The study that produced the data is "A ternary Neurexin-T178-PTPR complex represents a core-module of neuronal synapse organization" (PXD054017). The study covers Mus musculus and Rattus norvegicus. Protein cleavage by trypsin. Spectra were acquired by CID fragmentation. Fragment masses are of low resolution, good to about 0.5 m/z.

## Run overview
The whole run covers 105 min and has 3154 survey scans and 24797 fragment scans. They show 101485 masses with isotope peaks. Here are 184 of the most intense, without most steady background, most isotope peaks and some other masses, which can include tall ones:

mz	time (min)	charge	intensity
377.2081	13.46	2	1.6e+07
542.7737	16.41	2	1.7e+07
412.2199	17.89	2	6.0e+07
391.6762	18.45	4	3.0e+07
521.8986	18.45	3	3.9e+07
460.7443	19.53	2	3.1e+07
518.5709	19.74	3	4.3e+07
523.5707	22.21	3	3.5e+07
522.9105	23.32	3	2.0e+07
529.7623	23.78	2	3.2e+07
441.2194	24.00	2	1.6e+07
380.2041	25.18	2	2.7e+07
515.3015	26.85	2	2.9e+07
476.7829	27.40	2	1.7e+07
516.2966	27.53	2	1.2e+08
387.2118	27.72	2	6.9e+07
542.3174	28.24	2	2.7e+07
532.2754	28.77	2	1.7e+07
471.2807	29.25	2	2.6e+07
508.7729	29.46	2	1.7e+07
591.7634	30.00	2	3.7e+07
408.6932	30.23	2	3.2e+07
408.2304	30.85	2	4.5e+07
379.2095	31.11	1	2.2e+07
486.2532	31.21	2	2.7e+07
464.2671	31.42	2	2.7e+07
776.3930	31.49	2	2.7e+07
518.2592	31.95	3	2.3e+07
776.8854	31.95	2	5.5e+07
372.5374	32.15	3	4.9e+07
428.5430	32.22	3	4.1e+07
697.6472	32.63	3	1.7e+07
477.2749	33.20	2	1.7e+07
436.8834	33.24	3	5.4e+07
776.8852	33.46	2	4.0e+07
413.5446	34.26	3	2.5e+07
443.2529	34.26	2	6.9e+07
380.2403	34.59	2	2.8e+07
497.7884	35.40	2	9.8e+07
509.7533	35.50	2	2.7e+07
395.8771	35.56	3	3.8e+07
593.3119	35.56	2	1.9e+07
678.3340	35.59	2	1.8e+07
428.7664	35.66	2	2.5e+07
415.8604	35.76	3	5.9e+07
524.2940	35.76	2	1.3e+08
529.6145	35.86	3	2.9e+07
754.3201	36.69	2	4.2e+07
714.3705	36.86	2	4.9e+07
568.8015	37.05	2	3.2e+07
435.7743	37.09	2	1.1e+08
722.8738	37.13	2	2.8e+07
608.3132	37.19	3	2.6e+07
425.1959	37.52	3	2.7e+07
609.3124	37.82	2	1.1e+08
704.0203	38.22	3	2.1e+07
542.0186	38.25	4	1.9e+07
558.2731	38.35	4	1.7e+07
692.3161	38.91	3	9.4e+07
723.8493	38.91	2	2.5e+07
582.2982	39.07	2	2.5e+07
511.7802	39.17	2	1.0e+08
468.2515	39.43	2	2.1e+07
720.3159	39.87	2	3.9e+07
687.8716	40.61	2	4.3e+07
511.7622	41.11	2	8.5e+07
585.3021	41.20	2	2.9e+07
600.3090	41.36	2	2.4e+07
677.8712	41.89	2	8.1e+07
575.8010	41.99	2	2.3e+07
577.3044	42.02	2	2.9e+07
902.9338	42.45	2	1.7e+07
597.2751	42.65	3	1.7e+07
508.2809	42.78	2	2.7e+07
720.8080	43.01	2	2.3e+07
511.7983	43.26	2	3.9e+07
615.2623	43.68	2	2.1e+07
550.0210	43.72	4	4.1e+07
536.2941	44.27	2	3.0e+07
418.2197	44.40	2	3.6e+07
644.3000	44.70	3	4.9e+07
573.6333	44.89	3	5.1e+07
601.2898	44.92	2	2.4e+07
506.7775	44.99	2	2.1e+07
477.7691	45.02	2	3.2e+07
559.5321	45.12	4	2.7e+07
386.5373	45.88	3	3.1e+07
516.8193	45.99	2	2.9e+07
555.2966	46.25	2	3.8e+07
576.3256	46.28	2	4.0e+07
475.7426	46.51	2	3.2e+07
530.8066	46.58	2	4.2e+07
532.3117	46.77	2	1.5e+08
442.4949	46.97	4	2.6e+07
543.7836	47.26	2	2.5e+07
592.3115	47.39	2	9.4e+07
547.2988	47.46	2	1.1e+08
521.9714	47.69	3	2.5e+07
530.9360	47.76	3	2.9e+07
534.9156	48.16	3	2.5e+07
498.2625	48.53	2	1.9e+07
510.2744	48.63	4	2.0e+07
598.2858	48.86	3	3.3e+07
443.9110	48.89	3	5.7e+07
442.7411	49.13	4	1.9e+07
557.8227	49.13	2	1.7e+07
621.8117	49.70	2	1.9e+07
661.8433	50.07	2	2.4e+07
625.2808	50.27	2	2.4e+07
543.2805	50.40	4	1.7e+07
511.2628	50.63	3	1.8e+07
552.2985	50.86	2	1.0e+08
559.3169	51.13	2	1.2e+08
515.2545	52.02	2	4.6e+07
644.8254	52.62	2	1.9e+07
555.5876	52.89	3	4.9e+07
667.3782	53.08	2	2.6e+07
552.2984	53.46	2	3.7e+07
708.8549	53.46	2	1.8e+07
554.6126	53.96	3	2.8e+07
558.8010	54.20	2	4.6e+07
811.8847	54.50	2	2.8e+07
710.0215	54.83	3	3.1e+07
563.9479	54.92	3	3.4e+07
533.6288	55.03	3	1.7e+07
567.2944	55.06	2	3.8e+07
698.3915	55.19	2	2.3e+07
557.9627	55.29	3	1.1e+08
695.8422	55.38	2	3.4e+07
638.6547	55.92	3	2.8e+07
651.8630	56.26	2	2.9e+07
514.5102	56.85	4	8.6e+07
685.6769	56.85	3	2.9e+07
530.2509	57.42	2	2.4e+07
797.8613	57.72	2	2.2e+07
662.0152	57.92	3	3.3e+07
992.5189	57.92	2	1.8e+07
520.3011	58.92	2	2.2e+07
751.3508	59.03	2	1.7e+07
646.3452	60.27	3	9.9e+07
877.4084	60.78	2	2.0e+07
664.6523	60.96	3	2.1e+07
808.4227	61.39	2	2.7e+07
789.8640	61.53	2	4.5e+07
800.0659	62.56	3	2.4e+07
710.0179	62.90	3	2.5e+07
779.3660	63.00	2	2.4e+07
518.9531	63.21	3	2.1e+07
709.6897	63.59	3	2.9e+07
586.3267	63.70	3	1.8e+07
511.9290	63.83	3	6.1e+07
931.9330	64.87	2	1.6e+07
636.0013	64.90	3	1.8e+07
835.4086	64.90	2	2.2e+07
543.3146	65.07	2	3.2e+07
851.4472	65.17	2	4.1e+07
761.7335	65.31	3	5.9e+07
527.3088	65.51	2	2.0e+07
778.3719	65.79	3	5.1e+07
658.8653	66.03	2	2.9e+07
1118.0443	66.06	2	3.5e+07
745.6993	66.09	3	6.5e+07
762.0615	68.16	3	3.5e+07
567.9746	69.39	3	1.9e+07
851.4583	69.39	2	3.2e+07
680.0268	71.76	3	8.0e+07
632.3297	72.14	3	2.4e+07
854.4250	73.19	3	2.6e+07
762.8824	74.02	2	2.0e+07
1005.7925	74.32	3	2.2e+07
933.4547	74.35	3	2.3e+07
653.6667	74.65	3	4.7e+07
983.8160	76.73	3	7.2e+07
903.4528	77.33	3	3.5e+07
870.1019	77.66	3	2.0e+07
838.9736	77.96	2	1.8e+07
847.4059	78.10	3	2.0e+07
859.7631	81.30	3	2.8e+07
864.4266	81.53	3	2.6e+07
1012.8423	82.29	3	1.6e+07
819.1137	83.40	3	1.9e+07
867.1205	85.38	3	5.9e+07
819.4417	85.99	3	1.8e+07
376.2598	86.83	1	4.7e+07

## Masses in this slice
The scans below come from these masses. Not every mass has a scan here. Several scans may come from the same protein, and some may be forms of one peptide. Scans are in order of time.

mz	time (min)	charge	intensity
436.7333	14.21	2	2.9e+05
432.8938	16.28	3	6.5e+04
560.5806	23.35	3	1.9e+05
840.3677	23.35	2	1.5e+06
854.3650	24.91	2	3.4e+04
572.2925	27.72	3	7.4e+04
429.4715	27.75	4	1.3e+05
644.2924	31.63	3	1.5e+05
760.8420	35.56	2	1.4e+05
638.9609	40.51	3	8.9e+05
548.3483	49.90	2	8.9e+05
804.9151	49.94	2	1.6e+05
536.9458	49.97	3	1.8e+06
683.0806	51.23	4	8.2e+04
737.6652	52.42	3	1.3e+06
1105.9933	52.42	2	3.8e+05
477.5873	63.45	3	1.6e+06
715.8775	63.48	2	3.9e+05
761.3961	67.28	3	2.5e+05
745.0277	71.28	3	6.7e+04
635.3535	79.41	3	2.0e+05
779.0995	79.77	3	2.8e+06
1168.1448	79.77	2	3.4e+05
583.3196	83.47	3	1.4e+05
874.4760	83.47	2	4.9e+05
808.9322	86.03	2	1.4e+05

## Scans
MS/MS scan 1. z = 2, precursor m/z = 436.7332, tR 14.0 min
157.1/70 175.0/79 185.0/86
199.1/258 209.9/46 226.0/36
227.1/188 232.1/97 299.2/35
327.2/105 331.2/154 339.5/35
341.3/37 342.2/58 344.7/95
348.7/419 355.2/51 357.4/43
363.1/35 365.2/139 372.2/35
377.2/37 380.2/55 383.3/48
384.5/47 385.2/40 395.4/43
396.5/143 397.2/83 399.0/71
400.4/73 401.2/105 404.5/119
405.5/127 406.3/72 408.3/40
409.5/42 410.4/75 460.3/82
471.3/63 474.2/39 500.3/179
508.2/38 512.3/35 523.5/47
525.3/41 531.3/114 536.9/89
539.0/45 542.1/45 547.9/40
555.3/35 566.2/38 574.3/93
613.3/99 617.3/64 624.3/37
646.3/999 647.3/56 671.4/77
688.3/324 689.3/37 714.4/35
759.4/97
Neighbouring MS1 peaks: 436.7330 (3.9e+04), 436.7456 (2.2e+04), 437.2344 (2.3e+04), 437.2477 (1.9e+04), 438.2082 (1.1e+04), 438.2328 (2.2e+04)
Leading candidate: LANNEVGR
Probability: 99%
Source protein: BMP/retinoic acid-inducible neural-specific protein 2 (Brinp2, Q6DFY8)
Assigned peaks: {"y1": 175.0, "y2": 232.1, "y3": 331.2, "y4": 460.3, "y5": 574.3, "y6": 688.3, "y6(2+)": 344.7, "y7": 759.4, "b2": 185.0, "b3": 299.2, "y6-NH3": 671.4, "b5-NH3": 525.3, "b6-NH3": 624.3, "a6": 613.3, "y6 isotope": 689.3}

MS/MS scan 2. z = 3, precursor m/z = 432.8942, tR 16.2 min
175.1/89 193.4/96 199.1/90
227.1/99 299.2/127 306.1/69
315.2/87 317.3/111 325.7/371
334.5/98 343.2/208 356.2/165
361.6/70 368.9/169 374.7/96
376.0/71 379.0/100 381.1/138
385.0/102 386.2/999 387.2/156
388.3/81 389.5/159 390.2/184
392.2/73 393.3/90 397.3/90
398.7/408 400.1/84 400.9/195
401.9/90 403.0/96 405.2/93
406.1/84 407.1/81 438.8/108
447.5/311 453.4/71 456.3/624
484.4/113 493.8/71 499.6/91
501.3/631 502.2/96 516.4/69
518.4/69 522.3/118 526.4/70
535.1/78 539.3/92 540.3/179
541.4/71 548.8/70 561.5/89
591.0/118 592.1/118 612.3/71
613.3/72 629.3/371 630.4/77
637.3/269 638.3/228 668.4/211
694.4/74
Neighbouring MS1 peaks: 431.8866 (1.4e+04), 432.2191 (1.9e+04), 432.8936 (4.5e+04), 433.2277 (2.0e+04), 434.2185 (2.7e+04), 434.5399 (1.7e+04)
Leading candidate: KGLGPSQQDPNR
Probability: 99%
Source protein: Transient receptor potential cation channel subfamily V member 2 (Trpv2, Q9WTR1)
Assigned peaks: {"y1": 175.1, "y3": 386.2, "y4": 501.3, "y5": 629.3, "b3": 299.2, "b4": 356.2, "b5": 453.4, "b5(2+)": 227.1, "b6": 540.3, "b7": 668.4, "b8(2+)": 398.7, "b9(2+)": 456.3, "y5-NH3": 612.3, "b6-H2O": 522.3, "b7-H2O(2+)": 325.7, "y3 isotope": 387.2, "y4 isotope": 502.2, "b6 isotope": 541.4, "y5 isotope": 630.4}

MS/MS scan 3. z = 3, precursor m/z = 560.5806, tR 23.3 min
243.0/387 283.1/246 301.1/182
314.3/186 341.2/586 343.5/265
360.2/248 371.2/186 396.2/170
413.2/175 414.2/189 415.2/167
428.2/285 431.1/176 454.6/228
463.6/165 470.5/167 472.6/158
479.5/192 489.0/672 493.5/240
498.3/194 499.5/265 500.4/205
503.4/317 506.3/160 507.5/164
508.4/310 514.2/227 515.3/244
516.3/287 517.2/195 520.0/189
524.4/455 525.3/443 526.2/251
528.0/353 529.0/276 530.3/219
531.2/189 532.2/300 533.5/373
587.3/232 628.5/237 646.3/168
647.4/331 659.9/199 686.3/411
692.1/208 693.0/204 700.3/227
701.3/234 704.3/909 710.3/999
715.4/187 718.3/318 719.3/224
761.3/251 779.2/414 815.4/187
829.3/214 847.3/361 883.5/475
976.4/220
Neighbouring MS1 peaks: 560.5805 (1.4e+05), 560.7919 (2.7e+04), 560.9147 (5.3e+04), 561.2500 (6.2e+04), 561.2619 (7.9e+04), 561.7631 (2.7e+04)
Leading candidate: LETSDGDEEGSAEVNK
Probability: 99%
Source protein: Transient receptor potential cation channel subfamily V member 2 (Trpv2, Q9WTR1)
Assigned peaks: {"y3": 360.2, "y6": 647.4, "y7": 704.3, "b4": 431.1, "b7": 718.3, "b8": 847.3, "b9": 976.4, "b14(2+)": 710.3, "b4-H2O": 413.2, "b7-H2O": 700.3, "b10-H2O(2+)": 508.4, "b2 or y2-H2O": 243.0, "y4 or b9(2+)": 489.0}

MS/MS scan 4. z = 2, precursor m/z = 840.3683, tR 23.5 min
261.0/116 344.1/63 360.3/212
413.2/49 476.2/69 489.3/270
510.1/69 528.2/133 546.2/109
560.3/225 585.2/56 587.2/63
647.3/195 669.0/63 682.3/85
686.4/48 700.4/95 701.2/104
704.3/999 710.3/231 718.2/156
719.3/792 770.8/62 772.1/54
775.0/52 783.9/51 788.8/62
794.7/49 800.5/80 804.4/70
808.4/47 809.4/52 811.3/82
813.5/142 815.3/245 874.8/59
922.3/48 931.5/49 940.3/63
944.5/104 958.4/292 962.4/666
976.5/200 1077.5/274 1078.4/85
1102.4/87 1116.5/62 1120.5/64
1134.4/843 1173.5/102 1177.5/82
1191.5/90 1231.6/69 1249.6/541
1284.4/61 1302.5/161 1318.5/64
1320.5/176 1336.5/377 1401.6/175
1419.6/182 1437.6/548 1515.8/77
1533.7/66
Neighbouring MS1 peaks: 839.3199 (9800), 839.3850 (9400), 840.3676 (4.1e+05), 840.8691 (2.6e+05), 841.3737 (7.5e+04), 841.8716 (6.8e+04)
The same neutral mass as scan 3, in a different charge state and at about the same time. The peaks in common include scan 3's b7, b9, y3, y6 and y7.
Leading candidate: LETSDGDEEGSAEVNK
Probability: 99%
Source protein: Transient receptor potential cation channel subfamily V member 2 (Trpv2, Q9WTR1)
Assigned peaks: {"y2": 261.0, "y3": 360.3, "y4": 489.3, "y5": 560.3, "y6": 647.3, "y7": 704.3, "y9": 962.4, "y10": 1077.5, "y11": 1134.4, "y12": 1249.6, "y13": 1336.5, "y13(2+)": 669.0, "y14": 1437.6, "y14(2+)": 719.3, "y15(2+)": 783.9, "b3": 344.1, "b5": 546.2, "b7": 718.2, "b9": 976.5, "b11": 1120.5, "b12": 1191.5, "b13": 1320.5, "b14": 1419.6, "b15": 1533.7, "y7-H2O": 686.4, "y8-H2O": 815.3, "y11-H2O": 1116.5, "y12-H2O": 1231.6, "y13-H2O": 1318.5, "y14-H2O(2+)": 710.3, "y15-H2O(2+)": 775.0, "b4-H2O": 413.2, "b5-H2O": 528.2, "b6-H2O": 585.2, "b7-H2O": 700.4, "b7-NH3": 701.2, "b9-H2O": 958.4, "b11-H2O": 1102.4, "b12-H2O": 1173.5, "b13-H2O": 1302.5, "b14-H2O": 1401.6, "y10 isotope": 1078.4}

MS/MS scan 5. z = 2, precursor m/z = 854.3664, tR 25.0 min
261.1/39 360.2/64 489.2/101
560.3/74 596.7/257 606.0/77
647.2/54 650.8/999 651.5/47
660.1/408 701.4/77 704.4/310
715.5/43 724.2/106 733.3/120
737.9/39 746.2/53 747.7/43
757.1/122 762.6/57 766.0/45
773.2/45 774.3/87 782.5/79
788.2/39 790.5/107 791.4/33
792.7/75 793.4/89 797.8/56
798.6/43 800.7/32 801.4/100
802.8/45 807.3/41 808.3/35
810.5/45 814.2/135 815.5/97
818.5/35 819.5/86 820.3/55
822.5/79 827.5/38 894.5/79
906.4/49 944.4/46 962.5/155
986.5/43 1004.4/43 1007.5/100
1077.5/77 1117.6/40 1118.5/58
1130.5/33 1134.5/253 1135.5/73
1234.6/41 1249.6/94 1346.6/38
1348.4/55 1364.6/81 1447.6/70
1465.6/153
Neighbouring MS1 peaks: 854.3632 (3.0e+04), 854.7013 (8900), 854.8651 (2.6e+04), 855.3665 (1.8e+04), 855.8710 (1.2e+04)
Compared with scan 4, this peptide measures about 28.00 Da heavier. Recurring here: that scan's y4, y5, y6, y7, y9, y10, y11 and y12. Moved by the same mass: scan 4's b7 to 746.2, b9 to 1004.4, b13 to 1348.4, y13 to 1364.6, y14 to 1465.6.
Leading candidate: LETS(+27.99)DGDEEGSAEVNK
Probability: 85%
Alternatives: anything else (prob. 15%)
Source protein: Transient receptor potential cation channel subfamily V member 2 (Trpv2, Q9WTR1)
Assigned peaks: {"y2": 261.1, "y3": 360.2, "y4": 489.2, "y5": 560.3, "y6": 647.2, "y7": 704.4, "y9": 962.5, "y10": 1077.5, "y11": 1134.5, "y12": 1249.6, "y13": 1364.6, "y14": 1465.6, "y14(2+)": 733.3, "y15(2+)": 797.8, "b7": 746.2, "b9": 1004.4, "b13": 1348.4, "y8-H2O": 815.5, "y9-H2O": 944.4, "y11-NH3": 1117.6, "y13-H2O": 1346.6, "b9-H2O": 986.5, "b11-H2O": 1130.5, "y11 isotope": 1135.5}

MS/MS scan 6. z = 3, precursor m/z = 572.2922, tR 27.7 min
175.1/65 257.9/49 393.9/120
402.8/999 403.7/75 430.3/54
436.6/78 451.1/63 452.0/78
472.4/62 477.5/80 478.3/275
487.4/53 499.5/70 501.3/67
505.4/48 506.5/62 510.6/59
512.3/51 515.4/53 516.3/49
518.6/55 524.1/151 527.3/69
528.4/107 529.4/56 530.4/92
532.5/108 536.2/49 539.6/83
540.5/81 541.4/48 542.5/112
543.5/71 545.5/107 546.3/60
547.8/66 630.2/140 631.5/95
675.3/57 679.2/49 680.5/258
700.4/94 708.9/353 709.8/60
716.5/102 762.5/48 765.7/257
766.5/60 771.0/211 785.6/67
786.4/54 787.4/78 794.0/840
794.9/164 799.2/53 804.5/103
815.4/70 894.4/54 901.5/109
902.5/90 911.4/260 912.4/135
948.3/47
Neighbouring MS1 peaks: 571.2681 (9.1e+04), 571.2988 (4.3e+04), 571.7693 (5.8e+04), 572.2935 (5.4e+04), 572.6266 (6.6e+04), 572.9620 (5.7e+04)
Leading candidate: KGLGPSQQDPNRFDR
Probability: 99%
Source protein: Transient receptor potential cation channel subfamily V member 2 (Trpv2, Q9WTR1)
Assigned peaks: {"y1": 175.1, "y6": 804.5, "y6(2+)": 402.8, "y11(2+)": 680.5, "y12(2+)": 708.9, "y13(2+)": 765.7, "y14(2+)": 794.0, "b9": 911.4, "b14(2+)": 771.0, "y6-NH3": 787.4, "b9 isotope": 912.4}

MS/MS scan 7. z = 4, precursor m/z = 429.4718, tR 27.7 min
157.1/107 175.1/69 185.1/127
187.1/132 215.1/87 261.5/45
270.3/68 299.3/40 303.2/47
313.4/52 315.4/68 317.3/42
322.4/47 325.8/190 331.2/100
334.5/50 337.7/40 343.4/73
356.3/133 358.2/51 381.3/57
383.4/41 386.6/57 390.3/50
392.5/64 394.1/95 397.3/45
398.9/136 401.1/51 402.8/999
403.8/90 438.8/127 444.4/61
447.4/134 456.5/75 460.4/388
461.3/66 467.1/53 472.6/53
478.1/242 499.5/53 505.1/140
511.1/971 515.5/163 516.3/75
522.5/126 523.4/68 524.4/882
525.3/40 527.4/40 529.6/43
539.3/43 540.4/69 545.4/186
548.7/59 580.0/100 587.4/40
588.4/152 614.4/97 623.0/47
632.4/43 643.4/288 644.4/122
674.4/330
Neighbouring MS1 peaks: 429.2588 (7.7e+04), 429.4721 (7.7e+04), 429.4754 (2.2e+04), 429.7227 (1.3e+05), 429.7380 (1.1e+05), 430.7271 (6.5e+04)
Relative to scan 2, the neutral mass is about 418.20 Da heavier. Recurring here: that scan's b3, b4, b6, b8(2+) and y1.
Leading candidate: KGLGPSQQDPNRFDR
Probability: 99%
Source protein: Transient receptor potential cation channel subfamily V member 2 (Trpv2, Q9WTR1)
Assigned peaks: {"y1": 175.1, "y6(2+)": 402.8, "y7(2+)": 460.4, "y8(2+)": 524.4, "y9(2+)": 588.4, "b3": 299.3, "b4": 356.3, "b6": 540.4, "b8(2+)": 398.9, "y1-H2O": 157.1, "b7-H2O(2+)": 325.8, "b9-H2O(2+)": 447.4}

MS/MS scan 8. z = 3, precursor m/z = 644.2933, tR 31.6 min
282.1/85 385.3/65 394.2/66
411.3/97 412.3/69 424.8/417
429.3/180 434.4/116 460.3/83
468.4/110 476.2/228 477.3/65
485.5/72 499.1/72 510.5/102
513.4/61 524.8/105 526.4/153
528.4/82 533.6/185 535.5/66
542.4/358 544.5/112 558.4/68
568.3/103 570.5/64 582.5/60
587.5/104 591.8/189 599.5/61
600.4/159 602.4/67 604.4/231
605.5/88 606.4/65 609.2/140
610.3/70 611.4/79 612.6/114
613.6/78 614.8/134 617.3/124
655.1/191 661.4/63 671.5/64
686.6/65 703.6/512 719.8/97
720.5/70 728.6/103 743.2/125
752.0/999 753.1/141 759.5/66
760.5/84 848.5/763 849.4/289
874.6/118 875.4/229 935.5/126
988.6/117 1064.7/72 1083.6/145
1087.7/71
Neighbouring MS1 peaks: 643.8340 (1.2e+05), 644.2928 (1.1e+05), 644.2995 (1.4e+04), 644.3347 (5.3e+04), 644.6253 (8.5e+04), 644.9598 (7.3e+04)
Leading candidate: GKNEPPPM(+15.99)ESPFQGEDR
Probability: 99%
Source protein: Transient receptor potential cation channel subfamily V member 2 (Trpv2, Q9WTR1)
Assigned peaks: {"y4": 476.2, "y5": 604.4, "y7": 848.5, "y7(2+)": 424.8, "y8": 935.5, "y8(2+)": 468.4, "y9": 1064.7, "y11(2+)": 655.1, "y12(2+)": 703.6, "y13(2+)": 752.0, "b4": 429.3, "b5": 526.4, "b7": 720.5, "b8(2+)": 434.4, "b9(2+)": 499.1, "b10": 1083.6, "b10(2+)": 542.4, "b13(2+)": 728.6, "b4-H2O": 411.3, "y4 isotope": 477.3, "y5 isotope": 605.5, "y7 isotope": 849.4}

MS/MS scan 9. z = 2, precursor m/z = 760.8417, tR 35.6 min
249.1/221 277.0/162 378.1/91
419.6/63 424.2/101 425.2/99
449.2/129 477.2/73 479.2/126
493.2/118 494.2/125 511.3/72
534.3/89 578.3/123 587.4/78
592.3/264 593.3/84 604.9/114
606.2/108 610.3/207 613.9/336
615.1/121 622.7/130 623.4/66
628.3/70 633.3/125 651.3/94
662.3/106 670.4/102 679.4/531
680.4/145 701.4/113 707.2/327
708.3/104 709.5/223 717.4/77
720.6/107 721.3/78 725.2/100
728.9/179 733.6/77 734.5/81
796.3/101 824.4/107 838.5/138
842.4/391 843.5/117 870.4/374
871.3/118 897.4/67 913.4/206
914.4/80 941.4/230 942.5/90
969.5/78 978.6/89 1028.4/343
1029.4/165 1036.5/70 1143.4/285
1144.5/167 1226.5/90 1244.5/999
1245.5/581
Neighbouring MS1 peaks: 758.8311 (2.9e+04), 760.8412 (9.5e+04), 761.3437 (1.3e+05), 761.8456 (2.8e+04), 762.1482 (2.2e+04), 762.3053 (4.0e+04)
Leading candidate: unassigned

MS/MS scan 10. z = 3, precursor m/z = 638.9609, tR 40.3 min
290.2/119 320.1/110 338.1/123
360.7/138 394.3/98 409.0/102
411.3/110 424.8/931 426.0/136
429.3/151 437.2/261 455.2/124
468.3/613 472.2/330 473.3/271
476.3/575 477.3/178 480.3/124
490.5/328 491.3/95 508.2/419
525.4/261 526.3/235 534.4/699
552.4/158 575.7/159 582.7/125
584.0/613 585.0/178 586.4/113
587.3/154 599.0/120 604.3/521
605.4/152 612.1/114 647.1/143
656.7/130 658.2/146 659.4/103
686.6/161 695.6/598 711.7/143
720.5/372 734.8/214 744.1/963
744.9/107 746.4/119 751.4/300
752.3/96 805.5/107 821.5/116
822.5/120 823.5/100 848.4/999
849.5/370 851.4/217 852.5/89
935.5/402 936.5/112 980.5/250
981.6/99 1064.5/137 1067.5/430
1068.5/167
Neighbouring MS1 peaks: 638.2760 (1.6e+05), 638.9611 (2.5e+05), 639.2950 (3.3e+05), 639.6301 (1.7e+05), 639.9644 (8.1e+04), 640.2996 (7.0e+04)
Against scan 8, the neutral mass is about 16.00 Da lighter. The peaks in common include that scan's b4, y4, y5, y7, y7(2+), y8, y8(2+) and y9. Moved by the same mass, divided by the ion's charge: scan 8's b10 to 1067.5, b10(2+) to 534.4, b13(2+) to 720.5, y11(2+) to 647.1, y12(2+) to 695.6.
Leading candidate: GKNEPPPMESPFQGEDR
Probability: 99%
Source protein: Transient receptor potential cation channel subfamily V member 2 (Trpv2, Q9WTR1)
Assigned peaks: {"y2": 290.2, "y4": 476.3, "y5": 604.3, "y6": 751.4, "y7": 848.4, "y7(2+)": 424.8, "y8": 935.5, "y8(2+)": 468.3, "y9": 1064.5, "y11(2+)": 647.1, "y12(2+)": 695.6, "y13(2+)": 744.1, "b4": 429.3, "b7(2+)": 360.7, "b8": 851.4, "b9": 980.5, "b10": 1067.5, "b10(2+)": 534.4, "b12(2+)": 656.7, "b13(2+)": 720.5, "y5-NH3": 587.3, "b4-H2O": 411.3, "b5-H2O": 508.2, "b10-H2O(2+)": 525.4, "y4 isotope": 477.3, "y5 isotope": 605.4, "y6 isotope": 752.3, "y7 isotope": 849.5, "b8 isotope": 852.5, "y8 isotope": 936.5, "b9 isotope": 981.6, "b10 isotope": 1068.5}

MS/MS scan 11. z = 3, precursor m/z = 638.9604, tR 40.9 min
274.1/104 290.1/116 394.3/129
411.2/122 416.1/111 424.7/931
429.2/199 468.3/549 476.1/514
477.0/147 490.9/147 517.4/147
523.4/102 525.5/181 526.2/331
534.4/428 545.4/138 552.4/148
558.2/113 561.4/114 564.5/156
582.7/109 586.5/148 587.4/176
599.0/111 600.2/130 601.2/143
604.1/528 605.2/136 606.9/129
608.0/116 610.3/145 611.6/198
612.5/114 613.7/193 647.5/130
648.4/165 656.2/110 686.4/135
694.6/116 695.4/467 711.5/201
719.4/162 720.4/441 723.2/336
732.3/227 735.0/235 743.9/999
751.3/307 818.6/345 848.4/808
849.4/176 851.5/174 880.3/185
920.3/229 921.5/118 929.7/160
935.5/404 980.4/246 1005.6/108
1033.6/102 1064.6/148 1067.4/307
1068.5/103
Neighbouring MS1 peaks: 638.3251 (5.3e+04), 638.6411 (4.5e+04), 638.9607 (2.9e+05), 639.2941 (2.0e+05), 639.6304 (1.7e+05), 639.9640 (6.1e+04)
Same precursor as scan 10. Recurring here: scan 10's y6, y7, y7(2+), y8, y8(2+), y9, y12(2+) and y13(2+).
Leading candidate: GKNEPPPMESPFQGEDR
Probability: 99%
Source protein: Transient receptor potential cation channel subfamily V member 2 (Trpv2, Q9WTR1)
Assigned peaks: {"y2": 290.1, "y4": 476.1, "y5": 604.1, "y6": 751.3, "y7": 848.4, "y7(2+)": 424.7, "y8": 935.5, "y8(2+)": 468.3, "y9": 1064.6, "y12(2+)": 695.4, "y13(2+)": 743.9, "y16(2+)": 929.7, "b4": 429.2, "b5": 526.2, "b8": 851.5, "b9": 980.4, "b9(2+)": 490.9, "b10": 1067.4, "b10(2+)": 534.4, "b11(2+)": 582.7, "b4-H2O": 411.2, "b13(2+) or b7": 720.4, "y4 isotope": 477.0, "y5 isotope": 605.2, "y7 isotope": 849.4, "b10 isotope": 1068.5}

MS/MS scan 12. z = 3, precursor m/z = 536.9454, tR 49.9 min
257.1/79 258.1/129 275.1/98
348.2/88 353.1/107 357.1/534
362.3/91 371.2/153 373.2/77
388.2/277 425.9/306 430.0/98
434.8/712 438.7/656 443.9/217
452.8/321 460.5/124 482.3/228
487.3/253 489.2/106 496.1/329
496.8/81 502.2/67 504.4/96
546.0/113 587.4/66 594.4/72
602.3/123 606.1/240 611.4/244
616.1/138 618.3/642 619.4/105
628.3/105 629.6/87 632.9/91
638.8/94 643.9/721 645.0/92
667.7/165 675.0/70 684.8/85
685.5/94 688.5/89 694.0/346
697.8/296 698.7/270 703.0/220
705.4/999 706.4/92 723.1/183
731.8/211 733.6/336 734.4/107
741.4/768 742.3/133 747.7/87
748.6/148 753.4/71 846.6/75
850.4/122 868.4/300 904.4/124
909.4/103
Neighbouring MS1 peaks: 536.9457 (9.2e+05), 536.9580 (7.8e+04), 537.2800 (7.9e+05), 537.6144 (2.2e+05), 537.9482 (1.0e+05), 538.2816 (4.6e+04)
Leading candidate: GFQHTGIYSVMIQK
Probability: 99%
Source protein: Transient receptor potential cation channel subfamily V member 2 (Trpv2, Q9WTR1)
Assigned peaks: {"y2": 275.1, "y3": 388.2, "y5": 618.3, "y6": 705.4, "y7": 868.4, "y7(2+)": 434.8, "y11(2+)": 638.8, "y12(2+)": 703.0, "b6": 628.3, "b7": 741.4, "b8": 904.4, "b8(2+)": 452.8, "b9(2+)": 496.1, "b10(2+)": 546.0, "b11(2+)": 611.4, "b13(2+)": 731.8, "y2-H2O": 257.1, "y4-NH3": 502.2, "b7-H2O(2+)": 362.3, "b8-H2O(2+)": 443.9, "b9-H2O(2+)": 487.3, "b7(2+) or y3-NH3": 371.2, "y5 isotope": 619.4, "y6 isotope": 706.4, "b7 isotope": 742.3}

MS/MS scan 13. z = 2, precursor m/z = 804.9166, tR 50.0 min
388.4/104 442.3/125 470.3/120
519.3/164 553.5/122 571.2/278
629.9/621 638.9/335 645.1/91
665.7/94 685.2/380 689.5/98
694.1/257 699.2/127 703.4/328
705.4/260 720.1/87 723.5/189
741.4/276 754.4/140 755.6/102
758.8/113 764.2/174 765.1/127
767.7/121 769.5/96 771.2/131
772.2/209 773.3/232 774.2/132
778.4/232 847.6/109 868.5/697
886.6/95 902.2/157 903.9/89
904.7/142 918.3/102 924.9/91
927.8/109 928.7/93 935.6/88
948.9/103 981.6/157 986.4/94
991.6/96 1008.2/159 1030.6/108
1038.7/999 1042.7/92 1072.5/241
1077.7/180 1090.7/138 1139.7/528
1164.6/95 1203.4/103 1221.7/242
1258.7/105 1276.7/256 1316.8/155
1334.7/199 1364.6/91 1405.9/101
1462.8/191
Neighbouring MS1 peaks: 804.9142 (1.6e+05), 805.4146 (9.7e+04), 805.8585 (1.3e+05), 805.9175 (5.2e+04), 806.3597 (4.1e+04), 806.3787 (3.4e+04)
The same neutral mass as scan 12, at another charge and at about the same time. The peaks in common include scan 12's b7, y3, y6, y7 and y11(2+).
Leading candidate: GFQHTGIYSVMIQK
Probability: 99%
Source protein: Transient receptor potential cation channel subfamily V member 2 (Trpv2, Q9WTR1)
Assigned peaks: {"y3": 388.4, "y4": 519.3, "y6": 705.4, "y7": 868.5, "y8": 981.6, "y9": 1038.7, "y10": 1139.7, "y11": 1276.7, "y11(2+)": 638.9, "b4": 470.3, "b5": 571.2, "b7": 741.4, "b9": 991.6, "b10": 1090.7, "b11": 1221.7, "b12": 1334.7, "b13": 1462.8, "y11-H2O": 1258.7, "y11-H2O(2+)": 629.9, "b10-H2O": 1072.5, "a4": 442.3}

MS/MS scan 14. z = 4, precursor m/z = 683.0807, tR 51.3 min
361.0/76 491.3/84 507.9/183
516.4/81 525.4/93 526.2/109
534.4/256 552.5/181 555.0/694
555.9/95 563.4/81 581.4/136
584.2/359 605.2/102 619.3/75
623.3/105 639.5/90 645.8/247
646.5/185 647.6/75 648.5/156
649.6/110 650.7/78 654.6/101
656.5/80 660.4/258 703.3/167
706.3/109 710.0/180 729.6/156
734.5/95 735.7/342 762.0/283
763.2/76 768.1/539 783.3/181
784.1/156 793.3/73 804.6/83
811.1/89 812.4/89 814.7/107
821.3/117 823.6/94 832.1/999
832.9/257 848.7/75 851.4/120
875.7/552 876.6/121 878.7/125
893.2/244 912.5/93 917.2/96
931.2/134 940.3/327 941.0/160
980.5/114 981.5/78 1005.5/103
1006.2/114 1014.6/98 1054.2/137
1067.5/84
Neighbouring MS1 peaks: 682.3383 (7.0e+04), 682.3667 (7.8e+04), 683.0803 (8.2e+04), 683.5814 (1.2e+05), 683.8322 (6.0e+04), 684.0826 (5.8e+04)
Compared with scan 10, this peptide measures about 814.43 Da heavier. Shared peaks include that scan's b7(2+), b8, b9, b10, b10(2+) and b12(2+). Shifted by that mass, divided by the ion's charge: scan 10's y7(2+) to 832.1 (y14(2+) here), y8(2+) to 875.7 (y15(2+) here), y11(2+) to 1054.2 (y18(2+) here).
Leading candidate: GKNEPPPMESPFQGEDRNFSPQIK
Probability: 99%
Source protein: Transient receptor potential cation channel subfamily V member 2 (Trpv2, Q9WTR1)
Assigned peaks: {"y12(2+)": 710.0, "y14(2+)": 832.1, "y14(3+)": 555.0, "y15(2+)": 875.7, "y15(3+)": 584.2, "y16(2+)": 940.3, "y17(2+)": 1005.5, "y18(2+)": 1054.2, "y19(3+)": 735.7, "y20(3+)": 768.1, "y22(3+)": 848.7, "b5": 526.2, "b6": 623.3, "b7(2+)": 361.0, "b8": 851.4, "b9": 980.5, "b10": 1067.5, "b10(2+)": 534.4, "b12(2+)": 656.5, "b18(2+)": 1006.2, "b6-H2O": 605.2, "y18(3+) or b7-NH3": 703.3, "b9 isotope": 981.5}

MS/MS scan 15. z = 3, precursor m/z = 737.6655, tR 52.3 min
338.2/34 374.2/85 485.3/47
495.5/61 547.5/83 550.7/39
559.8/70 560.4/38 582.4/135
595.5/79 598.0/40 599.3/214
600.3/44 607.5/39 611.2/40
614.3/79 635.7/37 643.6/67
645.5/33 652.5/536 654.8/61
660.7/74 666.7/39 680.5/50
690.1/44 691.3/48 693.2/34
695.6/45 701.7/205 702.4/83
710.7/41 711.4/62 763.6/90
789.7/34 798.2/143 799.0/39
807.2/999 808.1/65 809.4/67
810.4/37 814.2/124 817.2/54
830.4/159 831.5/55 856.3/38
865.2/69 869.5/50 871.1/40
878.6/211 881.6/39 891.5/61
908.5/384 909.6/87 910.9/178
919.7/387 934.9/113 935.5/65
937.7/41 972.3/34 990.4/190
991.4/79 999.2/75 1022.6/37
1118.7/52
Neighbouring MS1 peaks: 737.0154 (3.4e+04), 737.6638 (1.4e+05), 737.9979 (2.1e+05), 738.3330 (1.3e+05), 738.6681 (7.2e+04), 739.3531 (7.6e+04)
Leading candidate: DSGNPQPLVNAQC(+57.02)TDEFYR
Probability: 99%
Source protein: Transient receptor potential cation channel subfamily V member 2 (Trpv2, Q9WTR1)
Assigned peaks: {"y2": 338.2, "y3": 485.3, "y4": 614.3, "y6": 830.4, "y7": 990.4, "y9(2+)": 595.5, "y10(2+)": 652.5, "y11(2+)": 701.7, "y13(2+)": 807.2, "y14(2+)": 871.1, "y15(2+)": 919.7, "b4": 374.2, "b6": 599.3, "b8": 809.4, "b9": 908.5, "b10": 1022.6, "b11(2+)": 547.5, "b9-NH3": 891.5, "b6 isotope": 600.3, "b8 isotope": 810.4, "y6 isotope": 831.5, "b9 isotope": 909.6, "y7 isotope": 991.4}

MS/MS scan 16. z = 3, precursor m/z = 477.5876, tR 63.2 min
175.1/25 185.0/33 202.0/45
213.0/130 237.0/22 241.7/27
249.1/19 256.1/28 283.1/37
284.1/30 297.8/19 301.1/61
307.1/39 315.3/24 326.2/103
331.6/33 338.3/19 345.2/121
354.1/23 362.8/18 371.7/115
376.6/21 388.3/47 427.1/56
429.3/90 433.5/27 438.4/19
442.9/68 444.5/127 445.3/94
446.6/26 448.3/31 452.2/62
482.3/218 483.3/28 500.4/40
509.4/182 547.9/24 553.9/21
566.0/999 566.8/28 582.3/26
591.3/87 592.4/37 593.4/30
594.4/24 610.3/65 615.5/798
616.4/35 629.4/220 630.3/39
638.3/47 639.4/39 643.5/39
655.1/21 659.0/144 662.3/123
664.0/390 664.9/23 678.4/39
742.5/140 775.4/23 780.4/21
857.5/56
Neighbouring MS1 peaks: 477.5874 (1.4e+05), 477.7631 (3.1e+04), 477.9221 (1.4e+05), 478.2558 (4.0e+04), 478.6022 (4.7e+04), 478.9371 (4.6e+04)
Leading candidate: NSVLEIIAFHC(+57.02)K
Probability: 99%
Source protein: Transient receptor potential cation channel subfamily V member 2 (Trpv2, Q9WTR1)
Assigned peaks: {"y2": 307.1, "y4": 591.3, "y5": 662.3, "y6": 775.4, "y6(2+)": 388.3, "y8(2+)": 509.4, "y9(2+)": 566.0, "y10(2+)": 615.5, "y11(2+)": 659.0, "b2": 202.0, "b3": 301.1, "y7(2+) or y3": 444.5, "y4 isotope": 592.4}

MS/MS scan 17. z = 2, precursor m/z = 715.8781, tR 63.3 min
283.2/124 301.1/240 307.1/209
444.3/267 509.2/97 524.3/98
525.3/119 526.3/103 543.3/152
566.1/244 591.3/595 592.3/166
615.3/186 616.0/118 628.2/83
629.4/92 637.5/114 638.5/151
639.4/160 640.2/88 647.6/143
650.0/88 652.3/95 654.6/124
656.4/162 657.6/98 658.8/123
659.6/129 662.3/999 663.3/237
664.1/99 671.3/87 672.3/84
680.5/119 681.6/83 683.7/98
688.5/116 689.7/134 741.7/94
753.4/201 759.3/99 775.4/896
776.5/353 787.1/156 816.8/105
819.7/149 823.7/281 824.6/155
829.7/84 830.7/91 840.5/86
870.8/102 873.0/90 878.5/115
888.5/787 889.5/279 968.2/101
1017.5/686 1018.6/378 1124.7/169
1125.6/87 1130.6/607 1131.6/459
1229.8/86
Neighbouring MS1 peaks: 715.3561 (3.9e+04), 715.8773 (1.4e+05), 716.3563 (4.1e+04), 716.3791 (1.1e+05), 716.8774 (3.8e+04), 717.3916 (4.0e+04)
The same neutral mass as scan 16, at another charge and at about the same time. Recurring here: scan 16's b3, y2, y4, y5, y6, y8(2+), y9(2+) and y10(2+).
Leading candidate: NSVLEIIAFHC(+57.02)K
Probability: 99%
Source protein: Transient receptor potential cation channel subfamily V member 2 (Trpv2, Q9WTR1)
Assigned peaks: {"y2": 307.1, "y3": 444.3, "y4": 591.3, "y5": 662.3, "y6": 775.4, "y7": 888.5, "y8": 1017.5, "y8(2+)": 509.2, "y9": 1130.6, "y9(2+)": 566.1, "y10": 1229.8, "y10(2+)": 615.3, "b3": 301.1, "b5": 543.3, "b6": 656.4, "b8": 840.5, "b10": 1124.7, "b3-H2O": 283.2, "b5-H2O": 525.3, "b6-H2O": 638.5, "b6-NH3": 639.4, "y4 isotope": 592.3, "b6-NH3 isotope": 640.2, "y5 isotope": 663.3, "y6 isotope": 776.5, "y7 isotope": 889.5, "y8 isotope": 1018.6, "b10 isotope": 1125.6, "y9 isotope": 1131.6}

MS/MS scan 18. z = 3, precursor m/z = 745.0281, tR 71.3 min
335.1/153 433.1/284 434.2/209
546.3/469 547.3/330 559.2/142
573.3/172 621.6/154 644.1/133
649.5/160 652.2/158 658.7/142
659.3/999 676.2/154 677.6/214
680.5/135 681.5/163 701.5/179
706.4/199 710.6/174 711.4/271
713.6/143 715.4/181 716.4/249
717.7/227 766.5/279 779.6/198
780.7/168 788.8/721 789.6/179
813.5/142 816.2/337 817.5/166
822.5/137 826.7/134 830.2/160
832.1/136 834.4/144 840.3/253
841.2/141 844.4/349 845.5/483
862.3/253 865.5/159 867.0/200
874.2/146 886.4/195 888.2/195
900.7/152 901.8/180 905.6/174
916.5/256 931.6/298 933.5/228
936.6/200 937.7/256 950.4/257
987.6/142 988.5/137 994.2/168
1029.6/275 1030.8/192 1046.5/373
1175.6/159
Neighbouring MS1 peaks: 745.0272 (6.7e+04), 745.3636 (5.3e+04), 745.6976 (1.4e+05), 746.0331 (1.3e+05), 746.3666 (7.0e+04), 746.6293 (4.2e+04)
Leading candidate: FVAAALSYITC(+57.02)SSEGELVC(+57.02)R
Probability: 90%
Source protein: BMP/retinoic acid-inducible neural-specific protein 2 (Brinp2, Q6DFY8)
Assigned peaks: {"y2": 335.1, "y5": 676.2, "y7": 862.3, "y11(2+)": 649.5, "y18(2+)": 994.2, "b6": 573.3, "b9": 936.6, "b15(2+)": 779.6, "b17(2+)": 900.7, "y5-NH3": 659.3}

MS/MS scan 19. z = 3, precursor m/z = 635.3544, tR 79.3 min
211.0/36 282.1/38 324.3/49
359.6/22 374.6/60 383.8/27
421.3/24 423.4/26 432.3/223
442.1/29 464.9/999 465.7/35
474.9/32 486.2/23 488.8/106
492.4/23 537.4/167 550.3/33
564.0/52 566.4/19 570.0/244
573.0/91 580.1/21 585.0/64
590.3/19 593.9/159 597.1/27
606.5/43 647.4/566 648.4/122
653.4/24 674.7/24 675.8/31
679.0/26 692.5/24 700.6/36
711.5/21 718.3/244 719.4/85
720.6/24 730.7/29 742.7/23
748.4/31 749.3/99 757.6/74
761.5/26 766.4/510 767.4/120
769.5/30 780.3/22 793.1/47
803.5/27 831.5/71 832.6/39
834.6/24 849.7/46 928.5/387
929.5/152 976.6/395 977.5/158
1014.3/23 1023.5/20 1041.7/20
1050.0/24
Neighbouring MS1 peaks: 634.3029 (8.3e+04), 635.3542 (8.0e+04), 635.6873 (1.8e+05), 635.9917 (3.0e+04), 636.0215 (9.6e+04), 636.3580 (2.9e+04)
Leading candidate: RDFFSLPLPLAPEFVR
Probability: 99%
Source protein: BMP/retinoic acid-inducible neural-specific protein 2 (Brinp2, Q6DFY8)
Assigned peaks: {"y3": 421.3, "y4": 550.3, "y5": 647.4, "y6": 718.3, "y7": 831.5, "y8": 928.5, "y8(2+)": 464.9, "y9": 1041.7, "y10(2+)": 570.0, "b4": 566.4, "b5": 653.4, "b6": 766.4, "b7(2+)": 432.3, "b8": 976.6, "b8(2+)": 488.8, "b9(2+)": 537.4, "b10(2+)": 593.9, "b6-H2O": 748.4, "b6-NH3": 749.3, "y5 isotope": 648.4, "y6 isotope": 719.4, "b6 isotope": 767.4, "y7 isotope": 832.6, "y8 isotope": 929.5, "b8 isotope": 977.5}

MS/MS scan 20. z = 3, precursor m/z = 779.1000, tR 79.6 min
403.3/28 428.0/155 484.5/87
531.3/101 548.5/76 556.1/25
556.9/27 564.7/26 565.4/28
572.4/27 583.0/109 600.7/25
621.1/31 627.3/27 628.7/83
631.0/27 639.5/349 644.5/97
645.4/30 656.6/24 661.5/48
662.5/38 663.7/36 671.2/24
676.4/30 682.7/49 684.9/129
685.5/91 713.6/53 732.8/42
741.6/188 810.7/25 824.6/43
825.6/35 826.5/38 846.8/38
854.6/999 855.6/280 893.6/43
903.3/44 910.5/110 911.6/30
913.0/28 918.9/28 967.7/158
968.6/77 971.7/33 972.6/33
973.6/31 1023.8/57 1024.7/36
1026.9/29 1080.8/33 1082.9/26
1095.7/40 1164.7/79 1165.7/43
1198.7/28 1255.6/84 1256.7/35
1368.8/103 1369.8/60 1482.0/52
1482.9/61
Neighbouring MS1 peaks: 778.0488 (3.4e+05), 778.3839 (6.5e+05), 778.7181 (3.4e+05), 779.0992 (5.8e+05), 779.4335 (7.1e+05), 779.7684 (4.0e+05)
Leading candidate: AVLNLQDGVNAC(+57.02)ILPLLQIDR
Probability: 99%
Source protein: Transient receptor potential cation channel subfamily V member 2 (Trpv2, Q9WTR1)
Assigned peaks: {"y3": 403.3, "y4": 531.3, "y5": 644.5, "y7": 854.6, "y7(2+)": 428.0, "y8": 967.7, "y8(2+)": 484.5, "y9": 1080.8, "y10(2+)": 621.1, "y11(2+)": 656.6, "y12(2+)": 713.6, "b6": 639.5, "b9": 910.5, "b11": 1095.7, "b11(2+)": 548.5, "b12": 1255.6, "b12(2+)": 628.7, "b13": 1368.8, "b13(2+)": 684.9, "b14": 1482.0, "b14(2+)": 741.6, "b19(2+)": 1023.8, "b9-NH3": 893.6, "y5 isotope": 645.4, "y7 isotope": 855.6, "b9 isotope": 911.6, "y8 isotope": 968.6, "b12 isotope": 1256.7, "b13 isotope": 1369.8}

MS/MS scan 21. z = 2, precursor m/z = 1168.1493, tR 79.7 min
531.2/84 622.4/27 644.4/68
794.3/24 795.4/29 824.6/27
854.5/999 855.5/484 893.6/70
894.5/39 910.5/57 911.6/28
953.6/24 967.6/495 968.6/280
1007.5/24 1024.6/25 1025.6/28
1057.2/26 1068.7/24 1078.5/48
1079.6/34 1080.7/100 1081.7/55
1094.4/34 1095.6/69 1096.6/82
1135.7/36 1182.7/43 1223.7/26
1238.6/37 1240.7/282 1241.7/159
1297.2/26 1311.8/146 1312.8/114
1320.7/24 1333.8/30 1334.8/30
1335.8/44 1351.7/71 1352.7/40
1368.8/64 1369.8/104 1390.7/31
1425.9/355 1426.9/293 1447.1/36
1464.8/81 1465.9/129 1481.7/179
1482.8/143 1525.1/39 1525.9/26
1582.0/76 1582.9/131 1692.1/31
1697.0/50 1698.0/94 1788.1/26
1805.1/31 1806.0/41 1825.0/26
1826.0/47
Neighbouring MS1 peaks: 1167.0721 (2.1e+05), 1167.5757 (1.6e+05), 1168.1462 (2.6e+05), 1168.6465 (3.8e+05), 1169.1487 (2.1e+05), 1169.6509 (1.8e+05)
Same neutral mass as scan 20, in a different charge state and at about the same time. Recurring here: scan 20's b11, b13, b14, y4, y5, y7, y8 and y9.
Leading candidate: AVLNLQDGVNAC(+57.02)ILPLLQIDR
Probability: 99%
Source protein: Transient receptor potential cation channel subfamily V member 2 (Trpv2, Q9WTR1)
Assigned peaks: {"y4": 531.2, "y5": 644.4, "y7": 854.5, "y8": 967.6, "y9": 1080.7, "y10": 1240.7, "y11": 1311.8, "y12": 1425.9, "y14": 1582.0, "y15": 1697.0, "y16": 1825.0, "b9": 910.5, "b10": 1024.6, "b11": 1095.6, "b13": 1368.8, "b14": 1481.7, "b17": 1805.1, "y10-NH3": 1223.7, "b6-NH3": 622.4, "b8-NH3": 794.3, "b9-NH3": 893.6, "b10-NH3": 1007.5, "b11-NH3": 1078.5, "b12-NH3": 1238.6, "b13-NH3": 1351.7, "b14-NH3": 1464.8, "b17-NH3": 1788.1, "y7 isotope": 855.5, "b9-NH3 isotope": 894.5, "b9 isotope": 911.6, "y8 isotope": 968.6, "b11-NH3 isotope": 1079.6, "y9 isotope": 1081.7, "y10 isotope": 1241.7, "y11 isotope": 1312.8, "b13-NH3 isotope": 1352.7, "y12 isotope": 1426.9, "b14 isotope": 1482.8, "b17 isotope": 1806.0}

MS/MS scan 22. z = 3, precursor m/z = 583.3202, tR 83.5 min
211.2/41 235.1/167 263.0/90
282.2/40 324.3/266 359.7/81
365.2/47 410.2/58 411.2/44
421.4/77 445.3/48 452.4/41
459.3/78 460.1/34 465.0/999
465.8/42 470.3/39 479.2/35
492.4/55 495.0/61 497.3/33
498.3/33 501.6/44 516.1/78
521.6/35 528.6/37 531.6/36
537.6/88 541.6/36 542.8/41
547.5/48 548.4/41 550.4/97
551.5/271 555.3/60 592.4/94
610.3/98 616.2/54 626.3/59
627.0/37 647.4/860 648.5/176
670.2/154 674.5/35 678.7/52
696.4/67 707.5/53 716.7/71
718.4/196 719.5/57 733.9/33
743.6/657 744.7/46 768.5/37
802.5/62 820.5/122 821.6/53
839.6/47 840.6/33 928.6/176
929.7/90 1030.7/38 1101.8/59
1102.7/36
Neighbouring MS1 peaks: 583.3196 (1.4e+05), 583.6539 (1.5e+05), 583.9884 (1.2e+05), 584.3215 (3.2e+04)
Relative to scan 19, this peptide measures about 156.10 Da lighter. Recurring here: that scan's y3, y4, y5, y6, y8 and y8(2+). Shifted by that mass, divided by the ion's charge: that scan's b4 to 410.2 (b3 here), b5 to 497.3 (b4 here), b6 to 610.3 (b5 here), b8 to 820.5 (b7 here), b9(2+) to 459.3 (b8(2+) here).
Leading candidate: DFFSLPLPLAPEFVR
Probability: 99%
Source protein: BMP/retinoic acid-inducible neural-specific protein 2 (Brinp2, Q6DFY8)
Assigned peaks: {"y3": 421.4, "y3(2+)": 211.2, "y4": 550.4, "y5": 647.4, "y5(2+)": 324.3, "y6": 718.4, "y6(2+)": 359.7, "y8": 928.6, "y8(2+)": 465.0, "y9(2+)": 521.6, "y11(2+)": 626.3, "y12(2+)": 670.2, "y13(2+)": 743.6, "b2": 263.0, "b3": 410.2, "b4": 497.3, "b5": 610.3, "b6": 707.5, "b7": 820.5, "b8(2+)": 459.3, "b9": 1030.7, "b10": 1101.8, "b10(2+)": 551.5, "b4-H2O": 479.2, "b5-H2O": 592.4, "b7-H2O": 802.5, "a2": 235.1, "y5 isotope": 648.5, "y6 isotope": 719.5, "b7 isotope": 821.6, "y8 isotope": 929.7, "b10 isotope": 1102.7}

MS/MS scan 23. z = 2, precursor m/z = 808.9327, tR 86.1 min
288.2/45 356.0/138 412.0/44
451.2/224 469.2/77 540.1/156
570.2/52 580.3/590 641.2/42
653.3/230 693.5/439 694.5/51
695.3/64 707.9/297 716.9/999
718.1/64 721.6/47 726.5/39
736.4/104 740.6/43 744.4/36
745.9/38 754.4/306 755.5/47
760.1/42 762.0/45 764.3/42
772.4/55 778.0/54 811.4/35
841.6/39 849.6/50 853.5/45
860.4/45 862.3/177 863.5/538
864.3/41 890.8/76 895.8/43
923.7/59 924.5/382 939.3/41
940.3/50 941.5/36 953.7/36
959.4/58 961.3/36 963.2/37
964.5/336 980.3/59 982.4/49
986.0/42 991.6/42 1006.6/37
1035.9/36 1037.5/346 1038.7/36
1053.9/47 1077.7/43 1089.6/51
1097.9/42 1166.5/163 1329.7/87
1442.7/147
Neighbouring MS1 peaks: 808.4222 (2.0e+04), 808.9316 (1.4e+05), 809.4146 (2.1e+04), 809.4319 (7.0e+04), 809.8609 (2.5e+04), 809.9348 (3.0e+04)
Leading candidate: (+27.99)-GVPEELTGLLEYLR
Probability: 90%
Source protein: Transient receptor potential cation channel subfamily V member 2 (Trpv2, Q9WTR1)
Assigned peaks: {"y2": 288.2, "y3": 451.2, "y4": 580.3, "y5": 693.5, "y7": 863.5, "y8": 964.5, "y9": 1077.7, "y12(2+)": 716.9, "b5": 540.1, "b6": 653.3, "b7": 754.4, "b8": 811.4, "b9": 924.5, "b10": 1037.5, "b11": 1166.5, "b12": 1329.7, "b13": 1442.7, "y12-H2O(2+)": 707.9, "b7-H2O": 736.4, "y5 isotope": 694.5, "b7 isotope": 755.5}

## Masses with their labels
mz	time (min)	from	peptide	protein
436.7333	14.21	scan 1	LANNEVGR	Brinp2
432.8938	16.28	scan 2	KGLGPSQQDPNR	Trpv2
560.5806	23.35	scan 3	LETSDGDEEGSAEVNK	Trpv2
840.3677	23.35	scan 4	LETSDGDEEGSAEVNK	Trpv2
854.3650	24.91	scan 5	LETS(+27.99)DGDEEGSAEVNK	Trpv2
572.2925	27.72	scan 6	KGLGPSQQDPNRFDR	Trpv2
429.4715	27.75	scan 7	KGLGPSQQDPNRFDR	Trpv2
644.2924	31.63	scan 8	GKNEPPPM(+15.99)ESPFQGEDR	Trpv2
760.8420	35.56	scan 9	unknown	-
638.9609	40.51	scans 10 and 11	GKNEPPPMESPFQGEDR	Trpv2
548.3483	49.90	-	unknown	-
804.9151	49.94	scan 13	GFQHTGIYSVMIQK	Trpv2
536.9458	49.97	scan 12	GFQHTGIYSVMIQK	Trpv2
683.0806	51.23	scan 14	GKNEPPPMESPFQGEDRNFSPQIK	Trpv2
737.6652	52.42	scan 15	DSGNPQPLVNAQC(+57.02)TDEFYR	Trpv2
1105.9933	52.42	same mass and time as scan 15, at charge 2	DSGNPQPLVNAQC(+57.02)TDEFYR	Trpv2
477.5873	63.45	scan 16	NSVLEIIAFHC(+57.02)K	Trpv2
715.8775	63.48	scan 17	NSVLEIIAFHC(+57.02)K	Trpv2
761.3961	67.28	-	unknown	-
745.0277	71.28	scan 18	FVAAALSYITC(+57.02)SSEGELVC(+57.02)R	Brinp2
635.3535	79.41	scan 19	RDFFSLPLPLAPEFVR	Brinp2
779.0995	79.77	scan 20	AVLNLQDGVNAC(+57.02)ILPLLQIDR	Trpv2
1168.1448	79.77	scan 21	AVLNLQDGVNAC(+57.02)ILPLLQIDR	Trpv2
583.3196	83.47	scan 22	DFFSLPLPLAPEFVR	Brinp2
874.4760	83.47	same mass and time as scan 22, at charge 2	DFFSLPLPLAPEFVR	Brinp2
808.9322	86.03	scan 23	(+27.99)-GVPEELTGLLEYLR	Trpv2

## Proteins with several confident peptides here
- Scans 1, 18, 19 and 22: 4 peptides of BMP/retinoic acid-inducible neural-specific protein 2 (Brinp2, Q6DFY8). These scans cover residues 105-120, 272-291 and 751-758 of its 783 residues.
- Scans 2, 3, 4, 5, 6, 7, 8, 10, 11, 12, 13, 14, 15, 16, 17, 20, 21 and 23: 10 peptides of Transient receptor potential cation channel subfamily V member 2 (Trpv2, Q9WTR1). These scans cover residues 12-51, 58-72, 82-95, 119-158, 349-360 and 513-526 of its 756 residues.